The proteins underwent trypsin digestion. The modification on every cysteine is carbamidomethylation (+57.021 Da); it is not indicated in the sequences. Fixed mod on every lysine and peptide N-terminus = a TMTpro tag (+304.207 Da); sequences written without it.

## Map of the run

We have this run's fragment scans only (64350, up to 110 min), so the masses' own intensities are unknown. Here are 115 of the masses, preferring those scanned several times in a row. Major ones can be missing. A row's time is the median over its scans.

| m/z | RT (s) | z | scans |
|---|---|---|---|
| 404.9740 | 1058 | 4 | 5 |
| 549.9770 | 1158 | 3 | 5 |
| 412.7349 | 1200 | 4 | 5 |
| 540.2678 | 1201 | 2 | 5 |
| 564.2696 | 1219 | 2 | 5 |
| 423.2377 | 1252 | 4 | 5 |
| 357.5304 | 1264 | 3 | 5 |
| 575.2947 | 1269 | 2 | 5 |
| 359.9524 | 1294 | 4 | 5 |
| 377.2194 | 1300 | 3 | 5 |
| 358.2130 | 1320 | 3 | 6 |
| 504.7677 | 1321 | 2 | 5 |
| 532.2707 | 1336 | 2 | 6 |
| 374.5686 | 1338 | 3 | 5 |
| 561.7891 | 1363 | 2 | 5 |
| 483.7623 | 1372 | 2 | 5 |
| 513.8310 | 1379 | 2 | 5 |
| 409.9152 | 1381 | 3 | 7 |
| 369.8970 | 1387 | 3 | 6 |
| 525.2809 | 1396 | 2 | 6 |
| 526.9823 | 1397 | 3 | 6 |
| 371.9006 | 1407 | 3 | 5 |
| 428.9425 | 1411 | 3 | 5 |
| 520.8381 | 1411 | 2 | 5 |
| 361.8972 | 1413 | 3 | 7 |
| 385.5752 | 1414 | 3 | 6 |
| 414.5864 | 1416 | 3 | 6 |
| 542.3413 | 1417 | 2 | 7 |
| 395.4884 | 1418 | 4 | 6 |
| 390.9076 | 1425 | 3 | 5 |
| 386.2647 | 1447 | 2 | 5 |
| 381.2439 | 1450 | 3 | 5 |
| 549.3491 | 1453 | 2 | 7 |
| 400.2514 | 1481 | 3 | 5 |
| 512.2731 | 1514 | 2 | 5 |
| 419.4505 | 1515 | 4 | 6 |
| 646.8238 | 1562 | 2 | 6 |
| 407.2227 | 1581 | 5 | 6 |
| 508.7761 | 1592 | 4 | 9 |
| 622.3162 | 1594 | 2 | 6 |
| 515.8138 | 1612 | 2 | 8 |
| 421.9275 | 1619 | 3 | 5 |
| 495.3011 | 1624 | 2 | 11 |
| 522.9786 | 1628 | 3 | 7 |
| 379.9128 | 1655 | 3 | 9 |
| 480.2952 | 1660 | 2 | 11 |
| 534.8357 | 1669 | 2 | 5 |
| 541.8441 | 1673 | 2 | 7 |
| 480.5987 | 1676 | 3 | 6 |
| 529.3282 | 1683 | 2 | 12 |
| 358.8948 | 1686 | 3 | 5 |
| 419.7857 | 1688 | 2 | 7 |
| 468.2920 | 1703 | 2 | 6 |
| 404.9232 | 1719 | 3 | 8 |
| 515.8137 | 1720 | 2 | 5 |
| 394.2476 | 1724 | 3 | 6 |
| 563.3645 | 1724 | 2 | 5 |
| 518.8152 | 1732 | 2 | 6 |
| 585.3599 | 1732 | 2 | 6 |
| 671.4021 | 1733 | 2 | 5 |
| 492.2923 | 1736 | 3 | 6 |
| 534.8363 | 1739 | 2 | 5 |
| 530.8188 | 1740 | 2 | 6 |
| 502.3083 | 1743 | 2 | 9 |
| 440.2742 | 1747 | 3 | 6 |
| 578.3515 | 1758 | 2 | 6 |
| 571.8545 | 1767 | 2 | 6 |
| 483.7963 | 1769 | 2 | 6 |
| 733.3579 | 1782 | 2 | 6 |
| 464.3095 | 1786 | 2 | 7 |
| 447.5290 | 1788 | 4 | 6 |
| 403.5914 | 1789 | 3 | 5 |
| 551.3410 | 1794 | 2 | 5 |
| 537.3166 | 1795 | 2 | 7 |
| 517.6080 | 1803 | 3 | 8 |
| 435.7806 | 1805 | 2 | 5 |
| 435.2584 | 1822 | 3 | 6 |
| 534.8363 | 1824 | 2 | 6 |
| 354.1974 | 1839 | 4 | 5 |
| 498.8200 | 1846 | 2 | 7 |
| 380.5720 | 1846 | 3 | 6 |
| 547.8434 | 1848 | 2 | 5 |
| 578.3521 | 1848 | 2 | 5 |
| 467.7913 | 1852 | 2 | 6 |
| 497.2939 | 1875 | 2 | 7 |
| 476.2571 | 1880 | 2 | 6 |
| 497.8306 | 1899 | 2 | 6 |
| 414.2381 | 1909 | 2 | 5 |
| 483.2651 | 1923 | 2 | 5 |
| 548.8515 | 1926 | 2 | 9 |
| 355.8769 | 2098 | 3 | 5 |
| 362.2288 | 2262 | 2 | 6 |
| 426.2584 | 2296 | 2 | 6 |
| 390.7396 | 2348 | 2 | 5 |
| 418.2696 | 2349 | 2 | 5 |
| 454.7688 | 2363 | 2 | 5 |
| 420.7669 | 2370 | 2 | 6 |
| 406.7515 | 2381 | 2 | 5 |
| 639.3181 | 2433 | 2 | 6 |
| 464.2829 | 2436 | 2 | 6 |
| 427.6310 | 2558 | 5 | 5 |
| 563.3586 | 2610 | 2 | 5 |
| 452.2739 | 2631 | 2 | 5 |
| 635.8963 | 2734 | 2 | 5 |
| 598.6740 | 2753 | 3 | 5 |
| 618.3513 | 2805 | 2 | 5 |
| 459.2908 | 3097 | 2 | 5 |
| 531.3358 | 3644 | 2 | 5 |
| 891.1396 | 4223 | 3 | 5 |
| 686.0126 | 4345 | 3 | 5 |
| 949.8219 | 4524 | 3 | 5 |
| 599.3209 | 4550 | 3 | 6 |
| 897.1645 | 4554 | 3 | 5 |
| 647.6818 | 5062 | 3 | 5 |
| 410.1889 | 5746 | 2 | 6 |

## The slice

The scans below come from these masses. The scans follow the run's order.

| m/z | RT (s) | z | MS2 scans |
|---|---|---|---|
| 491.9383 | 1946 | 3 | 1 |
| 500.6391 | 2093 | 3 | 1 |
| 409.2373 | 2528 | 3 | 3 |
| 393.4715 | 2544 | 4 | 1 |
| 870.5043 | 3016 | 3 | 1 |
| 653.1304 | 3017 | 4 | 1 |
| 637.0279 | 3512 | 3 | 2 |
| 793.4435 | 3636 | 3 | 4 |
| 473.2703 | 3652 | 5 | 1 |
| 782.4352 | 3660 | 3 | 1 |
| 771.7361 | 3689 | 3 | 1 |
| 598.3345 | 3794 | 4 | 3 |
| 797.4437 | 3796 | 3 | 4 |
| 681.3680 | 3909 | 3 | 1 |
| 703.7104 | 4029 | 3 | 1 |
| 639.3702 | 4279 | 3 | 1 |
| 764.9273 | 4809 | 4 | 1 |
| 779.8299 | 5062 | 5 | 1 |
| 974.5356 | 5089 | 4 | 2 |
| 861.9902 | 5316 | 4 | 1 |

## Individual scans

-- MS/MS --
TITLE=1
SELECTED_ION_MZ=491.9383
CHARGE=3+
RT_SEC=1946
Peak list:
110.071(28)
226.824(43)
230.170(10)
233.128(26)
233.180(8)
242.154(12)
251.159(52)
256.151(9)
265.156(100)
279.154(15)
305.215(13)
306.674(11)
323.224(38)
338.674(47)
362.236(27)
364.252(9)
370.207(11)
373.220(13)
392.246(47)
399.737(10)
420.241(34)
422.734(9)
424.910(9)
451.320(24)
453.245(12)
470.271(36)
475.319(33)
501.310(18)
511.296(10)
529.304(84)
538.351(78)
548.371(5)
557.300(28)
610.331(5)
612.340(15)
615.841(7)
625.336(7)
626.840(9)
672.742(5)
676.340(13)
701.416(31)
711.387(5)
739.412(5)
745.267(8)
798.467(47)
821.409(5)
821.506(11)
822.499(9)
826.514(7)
Annotated peaks: {"b2^2": 265.16, "b2": 529.30, "y2": 538.35, "b3^2": 338.67, "b1": 392.25, "y4": 798.47, "y3": 701.42, "H immonium": 110.07, "y1": 451.32, "a2": 501.31, "b3-CH4SO": 612.34, "b3": 676.34, "intact tag": 305.22, "b2-H2O": 511.30, "y4^2": 399.74, "a1": 364.25, "b2-H2O^2": 256.15}
Sequence: SHM[Oxidation]PYSK
Assignment confidence: 0.99

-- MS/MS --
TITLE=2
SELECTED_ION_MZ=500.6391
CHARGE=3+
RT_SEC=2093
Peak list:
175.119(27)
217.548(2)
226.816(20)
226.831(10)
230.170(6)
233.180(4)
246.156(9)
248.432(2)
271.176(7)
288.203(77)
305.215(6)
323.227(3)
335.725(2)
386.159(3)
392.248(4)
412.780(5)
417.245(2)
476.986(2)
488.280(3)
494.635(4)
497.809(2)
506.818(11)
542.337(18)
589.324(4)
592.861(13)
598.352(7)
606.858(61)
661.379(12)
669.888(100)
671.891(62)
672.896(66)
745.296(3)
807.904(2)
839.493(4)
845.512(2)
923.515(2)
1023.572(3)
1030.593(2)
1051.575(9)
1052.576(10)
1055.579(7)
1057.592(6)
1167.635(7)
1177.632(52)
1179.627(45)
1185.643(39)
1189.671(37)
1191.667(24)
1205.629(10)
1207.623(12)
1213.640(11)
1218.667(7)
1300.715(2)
Annotated peaks: {"y2": 288.20, "b6^2": 606.86, "y1": 175.12, "b5^2": 542.34, "b4^2": 506.82, "y2-NH3": 271.18, "intact tag": 305.22, "b2^2": 412.78, "p-H2O^3": 494.64, "b1": 392.25, "y4": 488.28, "b4-H2O^2": 497.81, "y3": 417.25}
Sequence: SKSTAEIR
Assignment confidence: 0.99

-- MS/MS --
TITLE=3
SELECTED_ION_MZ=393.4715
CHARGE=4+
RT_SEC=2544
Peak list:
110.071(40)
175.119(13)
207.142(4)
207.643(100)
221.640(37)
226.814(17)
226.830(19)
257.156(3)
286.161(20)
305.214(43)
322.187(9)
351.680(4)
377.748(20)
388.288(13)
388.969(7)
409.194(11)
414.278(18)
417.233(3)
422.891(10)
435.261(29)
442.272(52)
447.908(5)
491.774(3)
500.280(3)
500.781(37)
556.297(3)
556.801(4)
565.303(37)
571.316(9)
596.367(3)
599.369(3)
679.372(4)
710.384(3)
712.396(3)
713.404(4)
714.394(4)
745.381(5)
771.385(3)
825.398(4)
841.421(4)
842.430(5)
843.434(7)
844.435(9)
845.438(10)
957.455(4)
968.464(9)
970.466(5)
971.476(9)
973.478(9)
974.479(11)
Annotated peaks: {"b1": 442.27, "intact tag": 305.21, "H immonium": 110.07, "y5^2": 500.78, "y6^2": 565.30, "b1^2": 221.64, "y4^2": 435.26, "y3^2": 377.75, "b2^2": 286.16, "a1": 414.28, "y1": 175.12, "b4^2": 409.19, "y2": 322.19, "b2": 571.32, "p-H2O^4": 388.97, "b3^2": 351.68, "y6-H2O^2 13C": 556.80, "int(MDK)": 679.37, "y5-H2O^2": 491.77, "y6-H2O^2": 556.30, "b5^3": 417.23}
Sequence: HEMDKFR
Assignment confidence: 0.99

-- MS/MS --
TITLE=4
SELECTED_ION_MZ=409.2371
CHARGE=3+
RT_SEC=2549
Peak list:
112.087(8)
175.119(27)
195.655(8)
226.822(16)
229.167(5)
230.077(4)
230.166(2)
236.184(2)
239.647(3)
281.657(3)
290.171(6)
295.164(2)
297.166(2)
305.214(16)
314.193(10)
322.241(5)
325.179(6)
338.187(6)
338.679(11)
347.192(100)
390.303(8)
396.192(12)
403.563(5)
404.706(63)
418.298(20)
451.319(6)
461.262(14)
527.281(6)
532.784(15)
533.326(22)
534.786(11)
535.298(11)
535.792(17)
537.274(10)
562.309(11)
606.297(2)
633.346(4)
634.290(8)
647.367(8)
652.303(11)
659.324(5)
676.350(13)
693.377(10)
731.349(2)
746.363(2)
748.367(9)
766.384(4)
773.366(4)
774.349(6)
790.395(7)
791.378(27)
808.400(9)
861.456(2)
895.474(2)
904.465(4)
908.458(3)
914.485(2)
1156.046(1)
Annotated peaks: {"y5^2": 347.19, "y6^2": 404.71, "y1": 175.12, "y6-NH3": 791.38, "b2": 533.33, "b1": 418.30, "intact tag": 305.21, "y3-NH3": 461.26, "y5-NH3": 676.35, "y6-NH3^2": 396.19, "y4-NH3": 562.31, "y5-NH3^2": 338.68, "y2-NH3": 314.19, "y5": 693.38, "y6": 808.40, "a1": 390.30, "R-NH3 immonium": 112.09, "b3": 647.37, "y6-H2O": 790.40, "y4^2": 290.17, "y5-H2O^2": 338.19, "p-NH3^3": 403.56, "int(N[Deamidated]N)": 230.08, "y3^2": 239.65, "y4-NH3^2": 281.66}
Sequence: IN[Deamidated]NTFRR
Assignment confidence: 0.99

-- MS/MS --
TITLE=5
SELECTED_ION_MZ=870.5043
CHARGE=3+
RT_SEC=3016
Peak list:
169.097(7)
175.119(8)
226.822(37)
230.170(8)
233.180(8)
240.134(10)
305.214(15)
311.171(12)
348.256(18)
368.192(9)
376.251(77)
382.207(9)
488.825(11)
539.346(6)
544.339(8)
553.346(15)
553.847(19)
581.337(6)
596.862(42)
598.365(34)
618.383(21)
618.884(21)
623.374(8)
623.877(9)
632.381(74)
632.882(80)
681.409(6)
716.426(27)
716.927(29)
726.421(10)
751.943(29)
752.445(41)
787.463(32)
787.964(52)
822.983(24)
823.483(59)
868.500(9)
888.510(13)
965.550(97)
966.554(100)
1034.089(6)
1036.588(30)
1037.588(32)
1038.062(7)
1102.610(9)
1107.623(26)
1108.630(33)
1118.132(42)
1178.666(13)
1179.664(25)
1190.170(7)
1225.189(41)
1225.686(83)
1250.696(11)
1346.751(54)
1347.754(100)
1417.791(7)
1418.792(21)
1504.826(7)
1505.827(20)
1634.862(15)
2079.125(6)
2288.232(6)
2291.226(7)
Annotated peaks: {"y10 13C": 966.55, "y10": 965.55, "b7^2 13C": 632.88, "b1": 376.25, "b7^2": 632.38, "y15": 1346.75, "b11^2 13C": 787.96, "b6^2": 596.86, "b10^2 13C": 752.45, "y6": 598.37, "y21-H2O^2": 1108.63, "y11 13C": 1037.59, "b11^2": 787.46, "y11": 1036.59, "b9^2 13C": 716.93, "b10^2": 751.94, "b9^2": 716.43, "y12": 1107.62, "b12^2": 822.98, "b5^2 13C": 553.85, "a1": 348.26, "intact tag": 305.21, "b5^2": 553.35, "y13": 1178.67, "int(PAKESA)": 888.51, "int(APAA)": 311.17, "b4^2": 488.83, "int(APA)": 240.13, "y7": 726.42, "int(PAAQ)": 368.19, "int(PAAAA)": 382.21, "y9": 868.50, "b7-H2O^2 13C": 623.88, "y1": 175.12, "b3": 544.34, "b7-H2O^2": 623.37, "y16": 1417.79, "int(PA)": 169.10, "y17": 1504.83, "y6-NH3": 581.34}
Sequence: APAKESAPAAAAPAAQPALAAR
Assignment confidence: 0.99

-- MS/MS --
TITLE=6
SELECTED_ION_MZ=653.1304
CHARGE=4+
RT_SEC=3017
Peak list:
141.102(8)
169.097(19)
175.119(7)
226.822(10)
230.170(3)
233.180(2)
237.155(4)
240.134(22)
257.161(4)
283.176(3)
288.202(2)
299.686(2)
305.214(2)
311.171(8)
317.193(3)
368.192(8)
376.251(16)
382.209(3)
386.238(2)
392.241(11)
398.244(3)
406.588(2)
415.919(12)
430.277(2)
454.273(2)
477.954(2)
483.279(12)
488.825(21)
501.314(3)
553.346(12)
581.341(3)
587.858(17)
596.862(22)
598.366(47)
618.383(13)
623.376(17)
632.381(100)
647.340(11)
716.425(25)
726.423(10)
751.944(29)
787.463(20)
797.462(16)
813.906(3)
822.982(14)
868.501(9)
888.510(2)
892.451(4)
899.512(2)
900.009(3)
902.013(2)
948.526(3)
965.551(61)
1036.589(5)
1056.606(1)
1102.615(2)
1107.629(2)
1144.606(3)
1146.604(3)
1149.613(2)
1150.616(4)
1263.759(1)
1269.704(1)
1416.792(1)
Same neutral mass as scan 5, in a different charge state and at about the same time. The peaks in common include that scan's b12^2, y1, y6, y7, y9, y10, y11 and y12.
Annotated peaks: {"b7^2": 632.38, "y10": 965.55, "y6": 598.37, "b10^2": 751.94, "b9^2": 716.43, "int(APA)": 240.13, "b6^2": 596.86, "b4^2": 488.83, "b11^2": 787.46, "int(PA)": 169.10, "b7-H2O^2": 623.38, "b6-H2O^2": 587.86, "b1": 376.25, "y8": 797.46, "b12^2": 822.98, "b5^2": 553.35, "y10^2": 483.28, "y7": 726.42, "y9": 868.50, "int(PA-CO)": 141.10, "int(PAAQ)": 368.19, "int(APAA)": 311.17, "y1": 175.12, "y11": 1036.59, "y5": 501.31, "y10-NH3": 948.53, "y6-NH3": 581.34, "y3": 317.19, "int(PAAAA)": 382.21, "int(PAKESA)": 888.51, "y4": 430.28, "intact tag": 305.21, "y12": 1107.63, "y6^2": 299.69, "b7": 1263.76}
Sequence: APAKESAPAAAAPAAQPALAAR
Assignment confidence: 0.99

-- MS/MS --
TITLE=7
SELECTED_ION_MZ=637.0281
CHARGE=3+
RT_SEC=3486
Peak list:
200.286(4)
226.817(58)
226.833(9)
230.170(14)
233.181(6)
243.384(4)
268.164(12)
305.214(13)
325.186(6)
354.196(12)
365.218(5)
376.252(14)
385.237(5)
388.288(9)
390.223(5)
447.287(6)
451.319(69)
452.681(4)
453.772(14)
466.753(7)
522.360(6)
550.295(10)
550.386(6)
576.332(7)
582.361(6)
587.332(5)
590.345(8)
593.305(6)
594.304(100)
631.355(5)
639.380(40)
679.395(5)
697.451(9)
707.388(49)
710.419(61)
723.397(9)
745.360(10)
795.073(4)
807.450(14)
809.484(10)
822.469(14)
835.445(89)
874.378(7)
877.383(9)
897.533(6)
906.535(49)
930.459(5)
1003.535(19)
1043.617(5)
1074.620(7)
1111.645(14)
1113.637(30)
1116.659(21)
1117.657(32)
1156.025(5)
Annotated peaks: {"b3": 594.30, "b5": 835.45, "y1": 451.32, "y4": 710.42, "y6": 906.54, "b4": 707.39, "y3": 639.38, "b7": 1003.54, "a5": 807.45, "y6^2": 453.77, "intact tag": 305.21, "int(APV)": 268.16, "y5": 809.48, "y8": 1074.62, "int(PVAG)": 325.19, "y2": 582.36, "a4": 679.40, "int(PAPV)": 365.22, "p-NH3^3": 631.36}
Sequence: SSDIQPAPVAGMK
Assignment confidence: 0.99

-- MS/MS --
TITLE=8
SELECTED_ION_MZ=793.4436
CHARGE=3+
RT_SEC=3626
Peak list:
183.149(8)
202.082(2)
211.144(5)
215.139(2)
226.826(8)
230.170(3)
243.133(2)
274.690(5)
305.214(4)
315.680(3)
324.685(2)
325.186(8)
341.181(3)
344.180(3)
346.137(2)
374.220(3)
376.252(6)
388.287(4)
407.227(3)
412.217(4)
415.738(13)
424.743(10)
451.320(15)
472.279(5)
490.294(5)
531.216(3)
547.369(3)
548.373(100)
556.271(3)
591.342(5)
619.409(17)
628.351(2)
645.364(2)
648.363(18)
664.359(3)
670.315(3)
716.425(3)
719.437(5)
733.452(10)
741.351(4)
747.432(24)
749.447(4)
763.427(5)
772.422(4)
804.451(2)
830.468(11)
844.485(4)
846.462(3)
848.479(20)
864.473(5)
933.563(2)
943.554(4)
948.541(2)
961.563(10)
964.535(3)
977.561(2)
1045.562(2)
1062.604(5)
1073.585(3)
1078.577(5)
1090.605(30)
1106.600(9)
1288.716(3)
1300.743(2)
Annotated peaks: -
Sequence: no reliable match

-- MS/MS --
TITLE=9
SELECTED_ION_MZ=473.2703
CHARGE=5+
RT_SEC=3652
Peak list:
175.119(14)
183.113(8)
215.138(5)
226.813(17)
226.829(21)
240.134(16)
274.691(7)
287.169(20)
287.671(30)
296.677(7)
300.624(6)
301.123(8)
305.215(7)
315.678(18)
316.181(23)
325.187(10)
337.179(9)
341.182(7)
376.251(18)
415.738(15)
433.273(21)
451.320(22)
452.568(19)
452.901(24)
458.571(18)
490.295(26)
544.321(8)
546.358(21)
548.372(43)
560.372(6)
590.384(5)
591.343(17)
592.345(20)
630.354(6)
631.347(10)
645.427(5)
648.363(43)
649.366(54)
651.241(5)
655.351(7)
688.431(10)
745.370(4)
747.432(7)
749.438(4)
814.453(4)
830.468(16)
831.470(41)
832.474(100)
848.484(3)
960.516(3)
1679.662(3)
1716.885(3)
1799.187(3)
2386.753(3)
Annotated peaks: {"y2": 548.37, "b4": 648.36, "b2": 490.30, "y1": 451.32, "b1": 376.25, "b3": 591.34, "b6-H2O": 830.47, "int(PIN)": 325.19, "b5": 747.43, "y2^2": 274.69, "intact tag": 305.22, "b4-H2O": 630.35, "b6": 848.48}
Sequence: ANTGVTLEPINSQNAPK
Assignment confidence: 0.99

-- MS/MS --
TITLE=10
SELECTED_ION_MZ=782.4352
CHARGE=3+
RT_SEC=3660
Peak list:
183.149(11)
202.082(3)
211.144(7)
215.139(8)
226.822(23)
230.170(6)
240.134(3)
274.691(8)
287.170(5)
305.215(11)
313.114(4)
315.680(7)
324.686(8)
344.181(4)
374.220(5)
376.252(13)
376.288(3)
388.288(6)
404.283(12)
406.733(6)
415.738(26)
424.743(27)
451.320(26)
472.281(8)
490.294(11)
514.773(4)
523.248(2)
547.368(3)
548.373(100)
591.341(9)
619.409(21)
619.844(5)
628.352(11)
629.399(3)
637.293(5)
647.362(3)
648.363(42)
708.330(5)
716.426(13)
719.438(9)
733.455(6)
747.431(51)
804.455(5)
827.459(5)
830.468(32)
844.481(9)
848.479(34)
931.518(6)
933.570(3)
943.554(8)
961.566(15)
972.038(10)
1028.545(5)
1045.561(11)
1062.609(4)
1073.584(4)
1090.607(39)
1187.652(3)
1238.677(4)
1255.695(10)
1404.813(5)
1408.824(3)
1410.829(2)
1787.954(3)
Annotated peaks: {"y2": 548.37, "b5": 747.43, "b4": 648.36, "b8": 1090.61, "b6": 848.48, "b6-H2O": 830.47, "y1": 451.32, "y3": 619.41, "b7": 961.57, "y4-NH3": 716.43, "b1": 376.25, "y9^2": 628.35, "y7": 1045.56, "int(PI-CO)": 183.15, "b2": 490.29, "intact tag": 305.22, "y9": 1255.70, "a5": 719.44, "y5": 844.48, "b3": 591.34, "b7-H2O": 943.55, "b2-H2O": 472.28, "y2^2": 274.69, "int(TL)": 215.14, "int(PI)": 211.14, "y6": 931.52, "y4": 733.46, "y9-NH3^2": 619.84, "int(PINSQ[Ammonia-loss]N)": 637.29, "y5-NH3": 827.46, "a8": 1062.61, "int(NSQ[Ammonia-loss])": 313.11, "y9-NH3": 1238.68, "y7-NH3^2": 514.77, "int(TLE)": 344.18, "b8-NH3": 1073.58, "int(NS)": 202.08, "a7": 933.57, "b9": 1187.65, "int(PINSQ[Ammonia-loss])": 523.25}
Sequence: ANTGVTLEPINSQ[Ammonia-loss]NAPK
Assignment confidence: 0.45
Next best: ANTGVTLEPINSQN[Ammonia-loss]APK [0.25]; another sequence or form [0.30]
Same sequence; the site is what is uncertain.

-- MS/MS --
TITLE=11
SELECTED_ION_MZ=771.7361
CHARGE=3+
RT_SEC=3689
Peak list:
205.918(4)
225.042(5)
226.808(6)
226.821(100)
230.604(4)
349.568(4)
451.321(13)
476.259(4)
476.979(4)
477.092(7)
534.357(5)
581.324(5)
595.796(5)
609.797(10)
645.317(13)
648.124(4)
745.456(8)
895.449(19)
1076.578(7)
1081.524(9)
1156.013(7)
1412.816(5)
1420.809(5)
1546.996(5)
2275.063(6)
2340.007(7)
Annotated peaks: {"b5": 895.45, "b8^2": 645.32, "y1": 451.32, "b7^2": 609.80, "b6": 1081.52, "y2-CH4SO": 534.36, "b2": 581.32}
Sequence: FEQADWHAVQQAM[Oxidation]K
Assignment confidence: 0.90

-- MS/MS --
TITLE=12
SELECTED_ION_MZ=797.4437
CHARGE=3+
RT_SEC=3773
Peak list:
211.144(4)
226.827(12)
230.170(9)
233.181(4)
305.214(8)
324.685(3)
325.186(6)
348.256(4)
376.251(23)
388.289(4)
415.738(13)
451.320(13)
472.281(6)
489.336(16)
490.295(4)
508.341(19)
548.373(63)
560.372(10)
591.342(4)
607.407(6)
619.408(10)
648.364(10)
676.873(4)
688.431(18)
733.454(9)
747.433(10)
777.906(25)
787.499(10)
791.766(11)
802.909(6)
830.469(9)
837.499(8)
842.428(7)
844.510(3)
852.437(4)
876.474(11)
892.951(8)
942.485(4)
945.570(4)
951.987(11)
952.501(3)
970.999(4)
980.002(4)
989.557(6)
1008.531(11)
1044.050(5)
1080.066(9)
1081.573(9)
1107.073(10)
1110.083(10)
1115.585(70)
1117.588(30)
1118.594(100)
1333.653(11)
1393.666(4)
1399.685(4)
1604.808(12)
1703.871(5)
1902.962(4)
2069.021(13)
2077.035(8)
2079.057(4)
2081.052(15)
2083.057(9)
Compared with scan 9, the neutral mass is about 27.99 Da heavier. Shared peaks include scan 9's b1, b2, b3, b4, b5, y1 and y2. Moved by the same mass: scan 9's b6 to 876.47.
Annotated peaks: {"b8": 1118.59, "y2": 548.37, "b1": 376.25, "y1": 451.32, "b6": 876.47, "p-NH3^3": 791.77, "y3": 619.41, "b5": 747.43, "b4": 648.36, "y4": 733.45, "intact tag": 305.21, "int(PIN)": 325.19, "b7": 989.56, "b2-H2O": 472.28, "b3": 591.34, "a1": 348.26, "b2": 490.30}
Sequence: ANTGVT[Formyl]LEPINSQNAPK
Assignment confidence: 0.90

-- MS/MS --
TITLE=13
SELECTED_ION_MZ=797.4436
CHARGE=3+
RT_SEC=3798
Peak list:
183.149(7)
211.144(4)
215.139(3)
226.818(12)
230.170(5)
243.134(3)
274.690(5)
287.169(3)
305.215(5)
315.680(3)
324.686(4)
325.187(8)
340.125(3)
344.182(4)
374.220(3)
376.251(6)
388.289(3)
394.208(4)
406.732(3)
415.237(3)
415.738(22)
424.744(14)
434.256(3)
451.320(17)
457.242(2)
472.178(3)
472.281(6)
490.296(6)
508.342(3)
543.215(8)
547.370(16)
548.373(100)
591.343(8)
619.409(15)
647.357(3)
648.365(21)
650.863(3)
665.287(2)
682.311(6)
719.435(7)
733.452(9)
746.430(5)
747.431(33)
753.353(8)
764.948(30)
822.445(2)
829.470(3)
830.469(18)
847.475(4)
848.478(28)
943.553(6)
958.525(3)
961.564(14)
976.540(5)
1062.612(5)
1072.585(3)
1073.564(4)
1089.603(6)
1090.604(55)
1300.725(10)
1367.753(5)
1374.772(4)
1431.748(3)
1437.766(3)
The same precursor as scan 12 and at about the same time. A modification may sit on another residue here, which would move the fragments between the two sites. The peaks in common include scan 12's b2, b3, b4, b5, y1, y2, y3 and y4.
Annotated peaks: {"y2": 548.37, "b8": 1090.60, "b5": 747.43, "b6": 848.48, "b4": 648.37, "b6-H2O": 830.47, "y1": 451.32, "y3": 619.41, "b7": 961.56, "y4": 733.45, "int(PIN)": 325.19, "b3": 591.34, "int(PI-CO)": 183.15, "a5": 719.44, "b2": 490.30, "b1": 376.25, "b7-H2O": 943.55, "b2-H2O": 472.28, "int(PINS[Formyl]QN)": 682.31, "y2^2": 274.69, "y6": 976.54, "intact tag": 305.22, "a8": 1062.61, "int(PI)": 211.14, "int(TLE)": 344.18, "int(TL)": 215.14, "y9^2": 650.86, "int(NS[Formyl]QN)": 472.18, "int(LE)": 243.13, "y6-H2O": 958.53, "y12^2": 822.45}
Sequence: ANTGVTLEPINS[Formyl]QNAPK
Assignment confidence: 0.90

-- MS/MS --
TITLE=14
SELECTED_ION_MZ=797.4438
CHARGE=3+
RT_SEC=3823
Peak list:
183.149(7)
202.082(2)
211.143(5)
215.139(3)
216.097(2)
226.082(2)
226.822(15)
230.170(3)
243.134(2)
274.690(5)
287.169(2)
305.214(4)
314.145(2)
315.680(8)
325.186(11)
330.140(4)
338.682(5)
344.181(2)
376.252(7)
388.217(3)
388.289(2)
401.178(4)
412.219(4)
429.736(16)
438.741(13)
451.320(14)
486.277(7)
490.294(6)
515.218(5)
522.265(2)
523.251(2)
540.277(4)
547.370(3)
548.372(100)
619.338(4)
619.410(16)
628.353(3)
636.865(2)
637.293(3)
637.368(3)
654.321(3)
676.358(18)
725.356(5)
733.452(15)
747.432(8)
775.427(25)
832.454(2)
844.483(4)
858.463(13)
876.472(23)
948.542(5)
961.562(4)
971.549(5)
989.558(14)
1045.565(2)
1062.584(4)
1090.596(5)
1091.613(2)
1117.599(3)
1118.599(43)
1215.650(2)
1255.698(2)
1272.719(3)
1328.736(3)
The same precursor as scan 12. A modification may sit on another residue here, which would move the fragments between the two sites. Recurring here: scan 12's b2, b6, b7, b8, y1, y2, y3 and y4.
Annotated peaks: {"y2": 548.37, "b8": 1118.60, "b5": 775.43, "b6": 876.47, "b4": 676.36, "y3": 619.41, "y4": 733.45, "y1": 451.32, "b7": 989.56, "b6-H2O": 858.46, "int(PIN)": 325.19, "a5": 747.43, "b1": 376.25, "int(PI-CO)": 183.15, "b2": 490.29, "y6": 948.54, "y2^2": 274.69, "b7-H2O": 971.55, "int(PI)": 211.14, "intact tag": 305.21, "b3": 619.34, "int(SQNA)": 401.18, "int(PINS)": 412.22, "y7": 1062.58, "y5-NH3": 844.48, "int(NSQ)": 330.14, "int(PINSQ)": 540.28, "a7": 961.56, "b10": 1328.74, "y9": 1272.72, "int(TL)": 215.14, "y9-NH3^2": 628.35, "int(PINSQN)": 654.32, "y9^2 13C": 637.37, "int(TLE)": 344.18, "y9^2": 636.87, "int(LE)": 243.13, "y7-NH3": 1045.57, "int(NS)": 202.08, "int(QNA)": 314.15, "y9-NH3": 1255.70, "b9": 1215.65, "int(SQ)": 216.10}
Sequence: ANT[Formyl]GVTLEPINSQNAPK
Assignment confidence: 0.90

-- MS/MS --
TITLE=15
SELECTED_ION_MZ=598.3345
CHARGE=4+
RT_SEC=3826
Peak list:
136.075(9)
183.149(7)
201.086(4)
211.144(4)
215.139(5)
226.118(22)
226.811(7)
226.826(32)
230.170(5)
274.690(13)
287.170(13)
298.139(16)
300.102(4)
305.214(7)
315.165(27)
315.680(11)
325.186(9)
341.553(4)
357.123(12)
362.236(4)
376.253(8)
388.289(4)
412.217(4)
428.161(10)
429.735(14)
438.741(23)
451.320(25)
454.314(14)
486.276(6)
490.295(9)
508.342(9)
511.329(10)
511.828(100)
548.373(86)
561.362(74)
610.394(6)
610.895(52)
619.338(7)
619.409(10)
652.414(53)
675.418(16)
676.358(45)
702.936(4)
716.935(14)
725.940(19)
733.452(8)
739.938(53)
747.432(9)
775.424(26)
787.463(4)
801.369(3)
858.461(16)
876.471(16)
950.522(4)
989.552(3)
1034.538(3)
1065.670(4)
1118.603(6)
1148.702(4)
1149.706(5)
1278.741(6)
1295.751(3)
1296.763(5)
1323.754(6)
The same neutral mass as scan 13, at another charge and at about the same time. A modification may sit on another residue here, which would move the fragments between the two sites. Recurring here: that scan's b1, b2, y1, y2, y2^2, y3 and y4.
Annotated peaks: {"y2": 548.37, "b4": 676.36, "int(INS)": 315.17, "b5": 775.42, "y1": 451.32, "b6": 876.47, "b6-H2O": 858.46, "y2^2": 274.69, "y3": 619.41, "int(PIN)": 325.19, "b2": 490.30, "a5": 747.43, "y4": 733.45, "b1": 376.25, "b3": 619.34, "intact tag": 305.21, "b8": 1118.60, "int(PINS)": 412.22, "b7": 989.55}
Sequence: ANT[Formyl]GVTLEPINSQNAPK
Assignment confidence: 0.90

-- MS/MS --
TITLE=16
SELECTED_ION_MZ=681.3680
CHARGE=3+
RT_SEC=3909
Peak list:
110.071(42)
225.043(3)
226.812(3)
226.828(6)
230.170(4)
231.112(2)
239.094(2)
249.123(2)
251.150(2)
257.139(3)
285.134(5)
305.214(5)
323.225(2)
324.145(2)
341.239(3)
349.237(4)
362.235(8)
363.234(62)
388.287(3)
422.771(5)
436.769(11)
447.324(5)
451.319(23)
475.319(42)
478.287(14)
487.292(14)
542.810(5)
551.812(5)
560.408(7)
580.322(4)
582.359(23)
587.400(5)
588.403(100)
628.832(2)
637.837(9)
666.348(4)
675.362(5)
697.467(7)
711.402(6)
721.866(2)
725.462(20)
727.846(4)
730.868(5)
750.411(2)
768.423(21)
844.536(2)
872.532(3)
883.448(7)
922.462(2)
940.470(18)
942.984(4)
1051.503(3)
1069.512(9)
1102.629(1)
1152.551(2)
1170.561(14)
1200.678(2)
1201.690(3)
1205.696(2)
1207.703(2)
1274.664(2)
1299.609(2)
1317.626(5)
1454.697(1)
Annotated peaks: {"b3": 588.40, "b4^2": 363.23, "b2": 475.32, "H immonium": 110.07, "y1": 451.32, "y2": 582.36, "y4": 768.42, "b4": 725.46, "y6": 940.47, "y8": 1170.56, "b6-H2O^2": 478.29, "b6^2": 487.29, "b5^2": 436.77, "y7": 1069.51, "b9^2": 637.84, "b1": 362.24, "a4": 697.47, "y5": 883.45, "a3": 560.41, "y3": 711.40, "b7^2": 551.81, "a2": 447.32, "intact tag": 305.21, "b7-H2O^2": 542.81, "int(HF)": 285.13, "b11^2": 730.87, "p-H2O^3": 675.36, "y9": 1317.63, "b10^2": 666.35, "y10^2": 727.85, "b8^2": 580.32, "b5": 872.53, "y7-H2O": 1051.50, "int(HF-CO)": 257.14, "b9-H2O^2": 628.83, "y8-H2O": 1152.55, "int(FT)": 249.12, "int(IH)": 251.15, "int(FT-H2O)": 231.11, "a5": 844.54, "y9-H2O": 1299.61, "b11-H2O^2": 721.87, "y6-H2O": 922.46, "y4-H2O": 750.41, "b9": 1274.66, "y10": 1454.70, "b7": 1102.63}
Sequence: GIIHFTEGDGEMK
Assignment confidence: 0.99

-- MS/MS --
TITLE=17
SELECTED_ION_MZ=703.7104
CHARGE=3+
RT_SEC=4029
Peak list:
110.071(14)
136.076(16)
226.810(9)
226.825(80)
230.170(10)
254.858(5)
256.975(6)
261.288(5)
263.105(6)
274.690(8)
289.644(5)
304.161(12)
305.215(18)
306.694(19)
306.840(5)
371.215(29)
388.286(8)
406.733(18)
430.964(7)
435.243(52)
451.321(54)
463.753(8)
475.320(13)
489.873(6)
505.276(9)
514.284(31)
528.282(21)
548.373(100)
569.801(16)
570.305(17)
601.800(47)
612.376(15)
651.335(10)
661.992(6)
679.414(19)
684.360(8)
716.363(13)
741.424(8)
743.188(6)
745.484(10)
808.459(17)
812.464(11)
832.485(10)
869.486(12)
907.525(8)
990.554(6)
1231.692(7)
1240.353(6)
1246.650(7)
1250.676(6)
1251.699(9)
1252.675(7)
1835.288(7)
Annotated peaks: {"y2": 548.37, "y1": 451.32, "b6^2": 435.24, "b8^2": 601.80, "b4^2": 371.22, "b7^2": 528.28, "b3^2": 306.69, "y3": 679.41, "intact tag": 305.22, "b5^2": 406.73, "y4": 808.46, "b3": 612.38, "H immonium": 110.07, "b2": 475.32, "b6": 869.49, "b5": 812.46, "b9^2": 651.34, "b4": 741.42, "y2^2": 274.69, "y5": 907.53}
Sequence: GLHEAGWM[Oxidation]VEMPK
Assignment confidence: 0.99

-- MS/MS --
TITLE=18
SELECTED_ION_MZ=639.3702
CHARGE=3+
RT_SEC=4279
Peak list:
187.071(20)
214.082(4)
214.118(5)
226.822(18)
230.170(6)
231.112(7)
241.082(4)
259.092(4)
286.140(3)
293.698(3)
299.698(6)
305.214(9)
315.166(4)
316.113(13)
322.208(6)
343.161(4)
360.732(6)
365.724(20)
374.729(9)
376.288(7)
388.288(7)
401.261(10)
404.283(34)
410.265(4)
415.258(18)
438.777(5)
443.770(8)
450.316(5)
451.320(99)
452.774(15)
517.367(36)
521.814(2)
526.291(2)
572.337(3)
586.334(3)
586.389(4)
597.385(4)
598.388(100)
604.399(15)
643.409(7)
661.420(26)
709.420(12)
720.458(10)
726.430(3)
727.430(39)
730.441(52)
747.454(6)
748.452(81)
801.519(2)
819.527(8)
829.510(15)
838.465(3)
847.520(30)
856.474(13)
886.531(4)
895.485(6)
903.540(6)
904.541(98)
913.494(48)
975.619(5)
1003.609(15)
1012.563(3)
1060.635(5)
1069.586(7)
Annotated peaks: {"y2": 598.39, "y1": 451.32, "b7": 904.54, "b5": 748.45, "b5-H2O": 730.44, "y5": 913.49, "y3": 727.43, "b2": 517.37, "b1": 404.28, "b6": 847.52, "b4": 661.42, "int(GE)": 187.07, "b3": 604.40, "b6-H2O": 829.51, "b8": 1003.61, "y4": 856.47, "int(GEE)": 316.11, "y3-H2O": 709.42, "a5": 720.46, "intact tag": 305.21, "a6": 819.53, "a1": 376.29, "b4-H2O": 643.41, "y7": 1069.59, "y5-H2O": 895.49, "y2^2": 299.70, "b9": 1060.64, "a8": 975.62, "int(GVG)": 214.12, "b3-H2O": 586.39, "int(EE)": 259.09, "int(EE-H2O)": 241.08, "b7-H2O": 886.53, "int(GVGE)": 343.16, "y6": 1012.56, "int(VGE)": 286.14, "y4-H2O": 838.47, "y7-H2O^2": 526.29}
Sequence: VISGSVGVGEEFK
Assignment confidence: 0.99

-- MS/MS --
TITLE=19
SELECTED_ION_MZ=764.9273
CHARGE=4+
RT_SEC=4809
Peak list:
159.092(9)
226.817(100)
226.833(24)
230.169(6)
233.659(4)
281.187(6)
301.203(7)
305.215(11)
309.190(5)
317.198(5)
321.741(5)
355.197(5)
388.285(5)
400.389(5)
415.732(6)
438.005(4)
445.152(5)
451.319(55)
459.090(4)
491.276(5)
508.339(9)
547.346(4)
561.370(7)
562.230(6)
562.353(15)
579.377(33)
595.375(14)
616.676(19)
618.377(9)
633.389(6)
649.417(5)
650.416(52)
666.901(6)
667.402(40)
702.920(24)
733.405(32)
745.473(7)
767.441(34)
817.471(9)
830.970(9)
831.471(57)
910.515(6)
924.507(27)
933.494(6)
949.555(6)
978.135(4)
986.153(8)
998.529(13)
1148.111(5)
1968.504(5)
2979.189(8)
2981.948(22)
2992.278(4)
Annotated peaks: {"b10^2": 831.47, "y1": 451.32, "y3": 650.42, "b7^2": 667.40, "b9^2": 767.44, "y2": 579.38, "b4": 733.41, "b11^2": 924.51, "b8^2": 702.92, "y2-NH3": 562.35, "intact tag": 305.22, "b3": 618.38, "W immonium": 159.09, "y2-H2O": 561.37, "y6": 949.56, "y3-NH3": 633.39, "int(WM[Oxidation]LD)": 562.23, "y3-NH3^2": 317.20, "b2": 547.35}
Sequence: EIADPAKAEQWM[Oxidation]LDALAQK
Assignment confidence: 0.65
Next best: EIADPAKAEQWM[Oxidation]IDALAQK [0.35]
I/L variants: identical fragment masses.

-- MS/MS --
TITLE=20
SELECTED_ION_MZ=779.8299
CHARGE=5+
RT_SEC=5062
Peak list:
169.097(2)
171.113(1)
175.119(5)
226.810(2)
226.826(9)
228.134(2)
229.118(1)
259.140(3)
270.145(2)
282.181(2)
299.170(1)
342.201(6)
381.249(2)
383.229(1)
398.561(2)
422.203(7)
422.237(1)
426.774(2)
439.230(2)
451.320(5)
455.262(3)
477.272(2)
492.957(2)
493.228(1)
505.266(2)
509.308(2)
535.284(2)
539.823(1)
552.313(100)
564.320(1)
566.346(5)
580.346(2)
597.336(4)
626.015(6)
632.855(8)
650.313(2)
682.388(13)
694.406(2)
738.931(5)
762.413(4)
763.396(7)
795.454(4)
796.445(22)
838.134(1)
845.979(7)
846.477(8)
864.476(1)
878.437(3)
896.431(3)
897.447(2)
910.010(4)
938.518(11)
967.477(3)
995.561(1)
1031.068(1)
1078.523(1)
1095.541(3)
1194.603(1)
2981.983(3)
Annotated peaks: {"b9^2": 796.45, "b7^2": 682.39, "b12^2": 938.52, "b6^2": 632.86, "b10^2 13C": 846.48, "b10^2": 845.98, "y2": 566.35, "y1": 451.32, "b8^2": 738.93, "b5^2": 597.34, "b11^2": 910.01, "y4": 795.45, "int(PAIV)": 381.25, "int(PAI)": 282.18, "b2^2": 426.77, "y3": 694.41, "int(TPA)": 270.15, "int(PAIVQA)": 580.35, "int(PAIVQ)": 509.31, "int(TPAI)": 383.23, "int(QGI)": 299.17, "b4^2": 539.82}
Sequence: DKPEDAVLDVQGIATVTPAIVQACTQDK
Assignment confidence: 0.99

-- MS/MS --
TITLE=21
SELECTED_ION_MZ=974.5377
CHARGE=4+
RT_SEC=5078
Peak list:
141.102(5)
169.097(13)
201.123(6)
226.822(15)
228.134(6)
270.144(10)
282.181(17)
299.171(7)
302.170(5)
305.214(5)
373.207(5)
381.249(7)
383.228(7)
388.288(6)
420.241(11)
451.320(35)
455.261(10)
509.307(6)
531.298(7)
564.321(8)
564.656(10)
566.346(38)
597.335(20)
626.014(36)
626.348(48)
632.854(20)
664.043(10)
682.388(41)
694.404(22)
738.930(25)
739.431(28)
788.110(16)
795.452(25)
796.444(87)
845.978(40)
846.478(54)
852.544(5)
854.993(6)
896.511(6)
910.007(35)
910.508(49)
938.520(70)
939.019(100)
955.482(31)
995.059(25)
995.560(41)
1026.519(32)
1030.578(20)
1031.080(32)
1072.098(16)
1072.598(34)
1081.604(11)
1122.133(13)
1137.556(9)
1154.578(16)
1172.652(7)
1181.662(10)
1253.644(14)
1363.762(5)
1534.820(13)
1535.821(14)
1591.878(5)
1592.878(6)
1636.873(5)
The same neutral mass as scan 20, at another charge and at about the same time. Shared peaks include that scan's b9^2, b10^2, b11^2, b12^2, y1, y2, y3 and y4.
Annotated peaks: {"b12^2 13C": 939.02, "b9^2": 796.44, "b12^2": 938.52, "b10^2 13C": 846.48, "b11^2 13C": 910.51, "b7^2": 682.39, "b13^2 13C": 995.56, "b10^2": 845.98, "y2": 566.35, "b11^2": 910.01, "y1": 451.32, "b15-NH3^2": 1072.60, "y6": 1026.52, "b14^2 13C": 1031.08, "y5": 955.48, "b8^2 13C": 739.43, "y4": 795.45, "b13^2": 995.06, "b8^2": 738.93, "y3": 694.40, "b6^2": 632.85, "b5^2": 597.34, "b14^2": 1030.58, "int(PAI)": 282.18, "y7": 1154.58, "b15-H2O^2": 1072.10, "y11 13C": 1535.82, "y8": 1253.64, "y11": 1534.82, "int(PA)": 169.10, "b1": 420.24, "int(TPA)": 270.14, "y7-NH3": 1137.56, "int(QGI)": 299.17, "int(PAIV)": 381.25, "b17-NH3^2": 1172.65, "int(TPAI)": 383.23, "int(PAIVQ)": 509.31, "int(VQ)": 228.13, "b9 13C": 1592.88, "int(TV)": 201.12, "b9": 1591.88, "int(ATVT)": 373.21, "b7": 1363.76, "int(TVT)": 302.17, "b2": 852.54, "intact tag": 305.21, "int(PA-CO)": 141.10}
Sequence: DKPEDAVLDVQGIATVTPAIVQACTQDK
Assignment confidence: 0.99

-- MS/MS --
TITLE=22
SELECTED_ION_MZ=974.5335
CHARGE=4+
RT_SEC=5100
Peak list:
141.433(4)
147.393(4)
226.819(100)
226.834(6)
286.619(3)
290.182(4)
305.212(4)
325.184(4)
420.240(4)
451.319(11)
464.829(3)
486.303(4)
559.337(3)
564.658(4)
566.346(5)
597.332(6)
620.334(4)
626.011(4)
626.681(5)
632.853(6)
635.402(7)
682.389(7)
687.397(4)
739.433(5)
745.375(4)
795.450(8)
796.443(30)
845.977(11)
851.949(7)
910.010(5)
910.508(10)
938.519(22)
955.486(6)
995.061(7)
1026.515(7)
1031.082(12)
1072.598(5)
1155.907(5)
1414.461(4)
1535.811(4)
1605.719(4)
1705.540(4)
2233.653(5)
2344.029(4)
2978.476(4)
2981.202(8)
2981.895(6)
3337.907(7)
Same neutral mass as scan 20, in a different charge state. Recurring here: scan 20's b7^2, b9^2, b10^2, b11^2, b12^2, y1, y2 and y4.
Annotated peaks: {"b9^2": 796.44, "b12^2": 938.52, "y1": 451.32, "b10^2": 845.98, "b11^2 13C": 910.51, "y4": 795.45, "b13^2": 995.06, "b7^2": 682.39, "y6": 1026.52, "y5": 955.49, "b5^2": 597.33, "b6^2": 632.85, "y2": 566.35, "b15-NH3^2": 1072.60, "b11^2": 910.01, "intact tag": 305.21, "b1": 420.24}
Sequence: DKPEDAVLDVQGIATVTPAIVQACTQDK
Assignment confidence: 0.99

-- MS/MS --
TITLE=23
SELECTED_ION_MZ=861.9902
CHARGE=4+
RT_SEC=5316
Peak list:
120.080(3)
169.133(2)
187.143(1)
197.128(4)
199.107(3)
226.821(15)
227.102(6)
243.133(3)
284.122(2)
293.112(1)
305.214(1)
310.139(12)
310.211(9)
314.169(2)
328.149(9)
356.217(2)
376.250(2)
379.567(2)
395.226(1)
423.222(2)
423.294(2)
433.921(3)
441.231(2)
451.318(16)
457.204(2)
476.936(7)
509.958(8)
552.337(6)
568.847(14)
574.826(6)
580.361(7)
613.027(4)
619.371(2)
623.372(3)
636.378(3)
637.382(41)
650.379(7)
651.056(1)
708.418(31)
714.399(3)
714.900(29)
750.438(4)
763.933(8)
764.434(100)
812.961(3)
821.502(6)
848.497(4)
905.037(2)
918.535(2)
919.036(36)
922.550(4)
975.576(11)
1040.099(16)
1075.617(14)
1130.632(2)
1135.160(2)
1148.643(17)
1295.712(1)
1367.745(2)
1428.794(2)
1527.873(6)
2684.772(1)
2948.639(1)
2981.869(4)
Annotated peaks: {"b8^2": 764.43, "y3": 637.38, "b11^2": 919.04, "y4": 708.42, "b7^2": 714.90, "y8": 1148.64, "y1": 451.32, "b13^2": 1040.10, "b14^2": 1075.62, "b5^2": 568.85, "int(PET-H2O)": 310.14, "b12^2": 975.58, "int(PET)": 328.15, "int(PVI)": 310.21, "y2": 580.36, "b6^2": 650.38, "int(PE)": 227.10, "int(PVIIE)": 552.34, "b8": 1527.87, "y8^2": 574.83, "y5": 821.50, "y6": 922.55, "int(VP)": 197.13, "b9^2": 812.96, "F immonium": 120.08, "int(PVIIEA)": 623.37, "int(IE)": 243.13, "int(PE-CO)": 199.11, "int(PVII)": 423.29, "int(VP-CO)": 169.13, "b1": 376.25, "int(PETL)": 441.23, "y8-H2O": 1130.63, "b7": 1428.79, "int(IEA)": 314.17, "int(IIE)": 356.22, "y3-H2O": 619.37, "intact tag": 305.21, "int(YE)": 293.11, "y9": 1295.71}
Sequence: AQAEKYEVPVIIEAFPETLAGEK
Assignment confidence: 0.99

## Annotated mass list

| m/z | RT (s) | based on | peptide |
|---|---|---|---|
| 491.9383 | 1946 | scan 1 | SHM[Oxidation]PYSK |
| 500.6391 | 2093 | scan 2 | SKSTAEIR |
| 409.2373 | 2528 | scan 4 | IN[Deamidated]NTFRR |
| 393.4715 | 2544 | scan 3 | HEMDKFR |
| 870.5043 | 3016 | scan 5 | APAKESAPAAAAPAAQPALAAR |
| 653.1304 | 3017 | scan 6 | APAKESAPAAAAPAAQPALAAR |
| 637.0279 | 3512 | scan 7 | SSDIQPAPVAGMK |
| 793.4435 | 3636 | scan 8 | unassigned |
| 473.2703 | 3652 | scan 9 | ANTGVTLEPINSQNAPK |
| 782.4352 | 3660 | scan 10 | ANTGVTLEPINSQ[Ammonia-loss]NAPK (only a guess) |
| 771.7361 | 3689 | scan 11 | FEQADWHAVQQAM[Oxidation]K |
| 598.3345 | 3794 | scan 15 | ANT[Formyl]GVTLEPINSQNAPK |
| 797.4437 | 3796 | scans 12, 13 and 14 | ANT[Formyl]GVTLEPINSQNAPK |
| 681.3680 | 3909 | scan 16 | GIIHFTEGDGEMK |
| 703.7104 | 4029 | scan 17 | GLHEAGWM[Oxidation]VEMPK |
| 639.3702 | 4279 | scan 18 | VISGSVGVGEEFK |
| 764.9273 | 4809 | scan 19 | EIADPAKAEQWM[Oxidation]LDALAQK (I or L uncertain) |
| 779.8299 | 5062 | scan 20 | DKPEDAVLDVQGIATVTPAIVQACTQDK |
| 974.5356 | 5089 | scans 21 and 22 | DKPEDAVLDVQGIATVTPAIVQACTQDK |
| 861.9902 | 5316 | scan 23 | AQAEKYEVPVIIEAFPETLAGEK |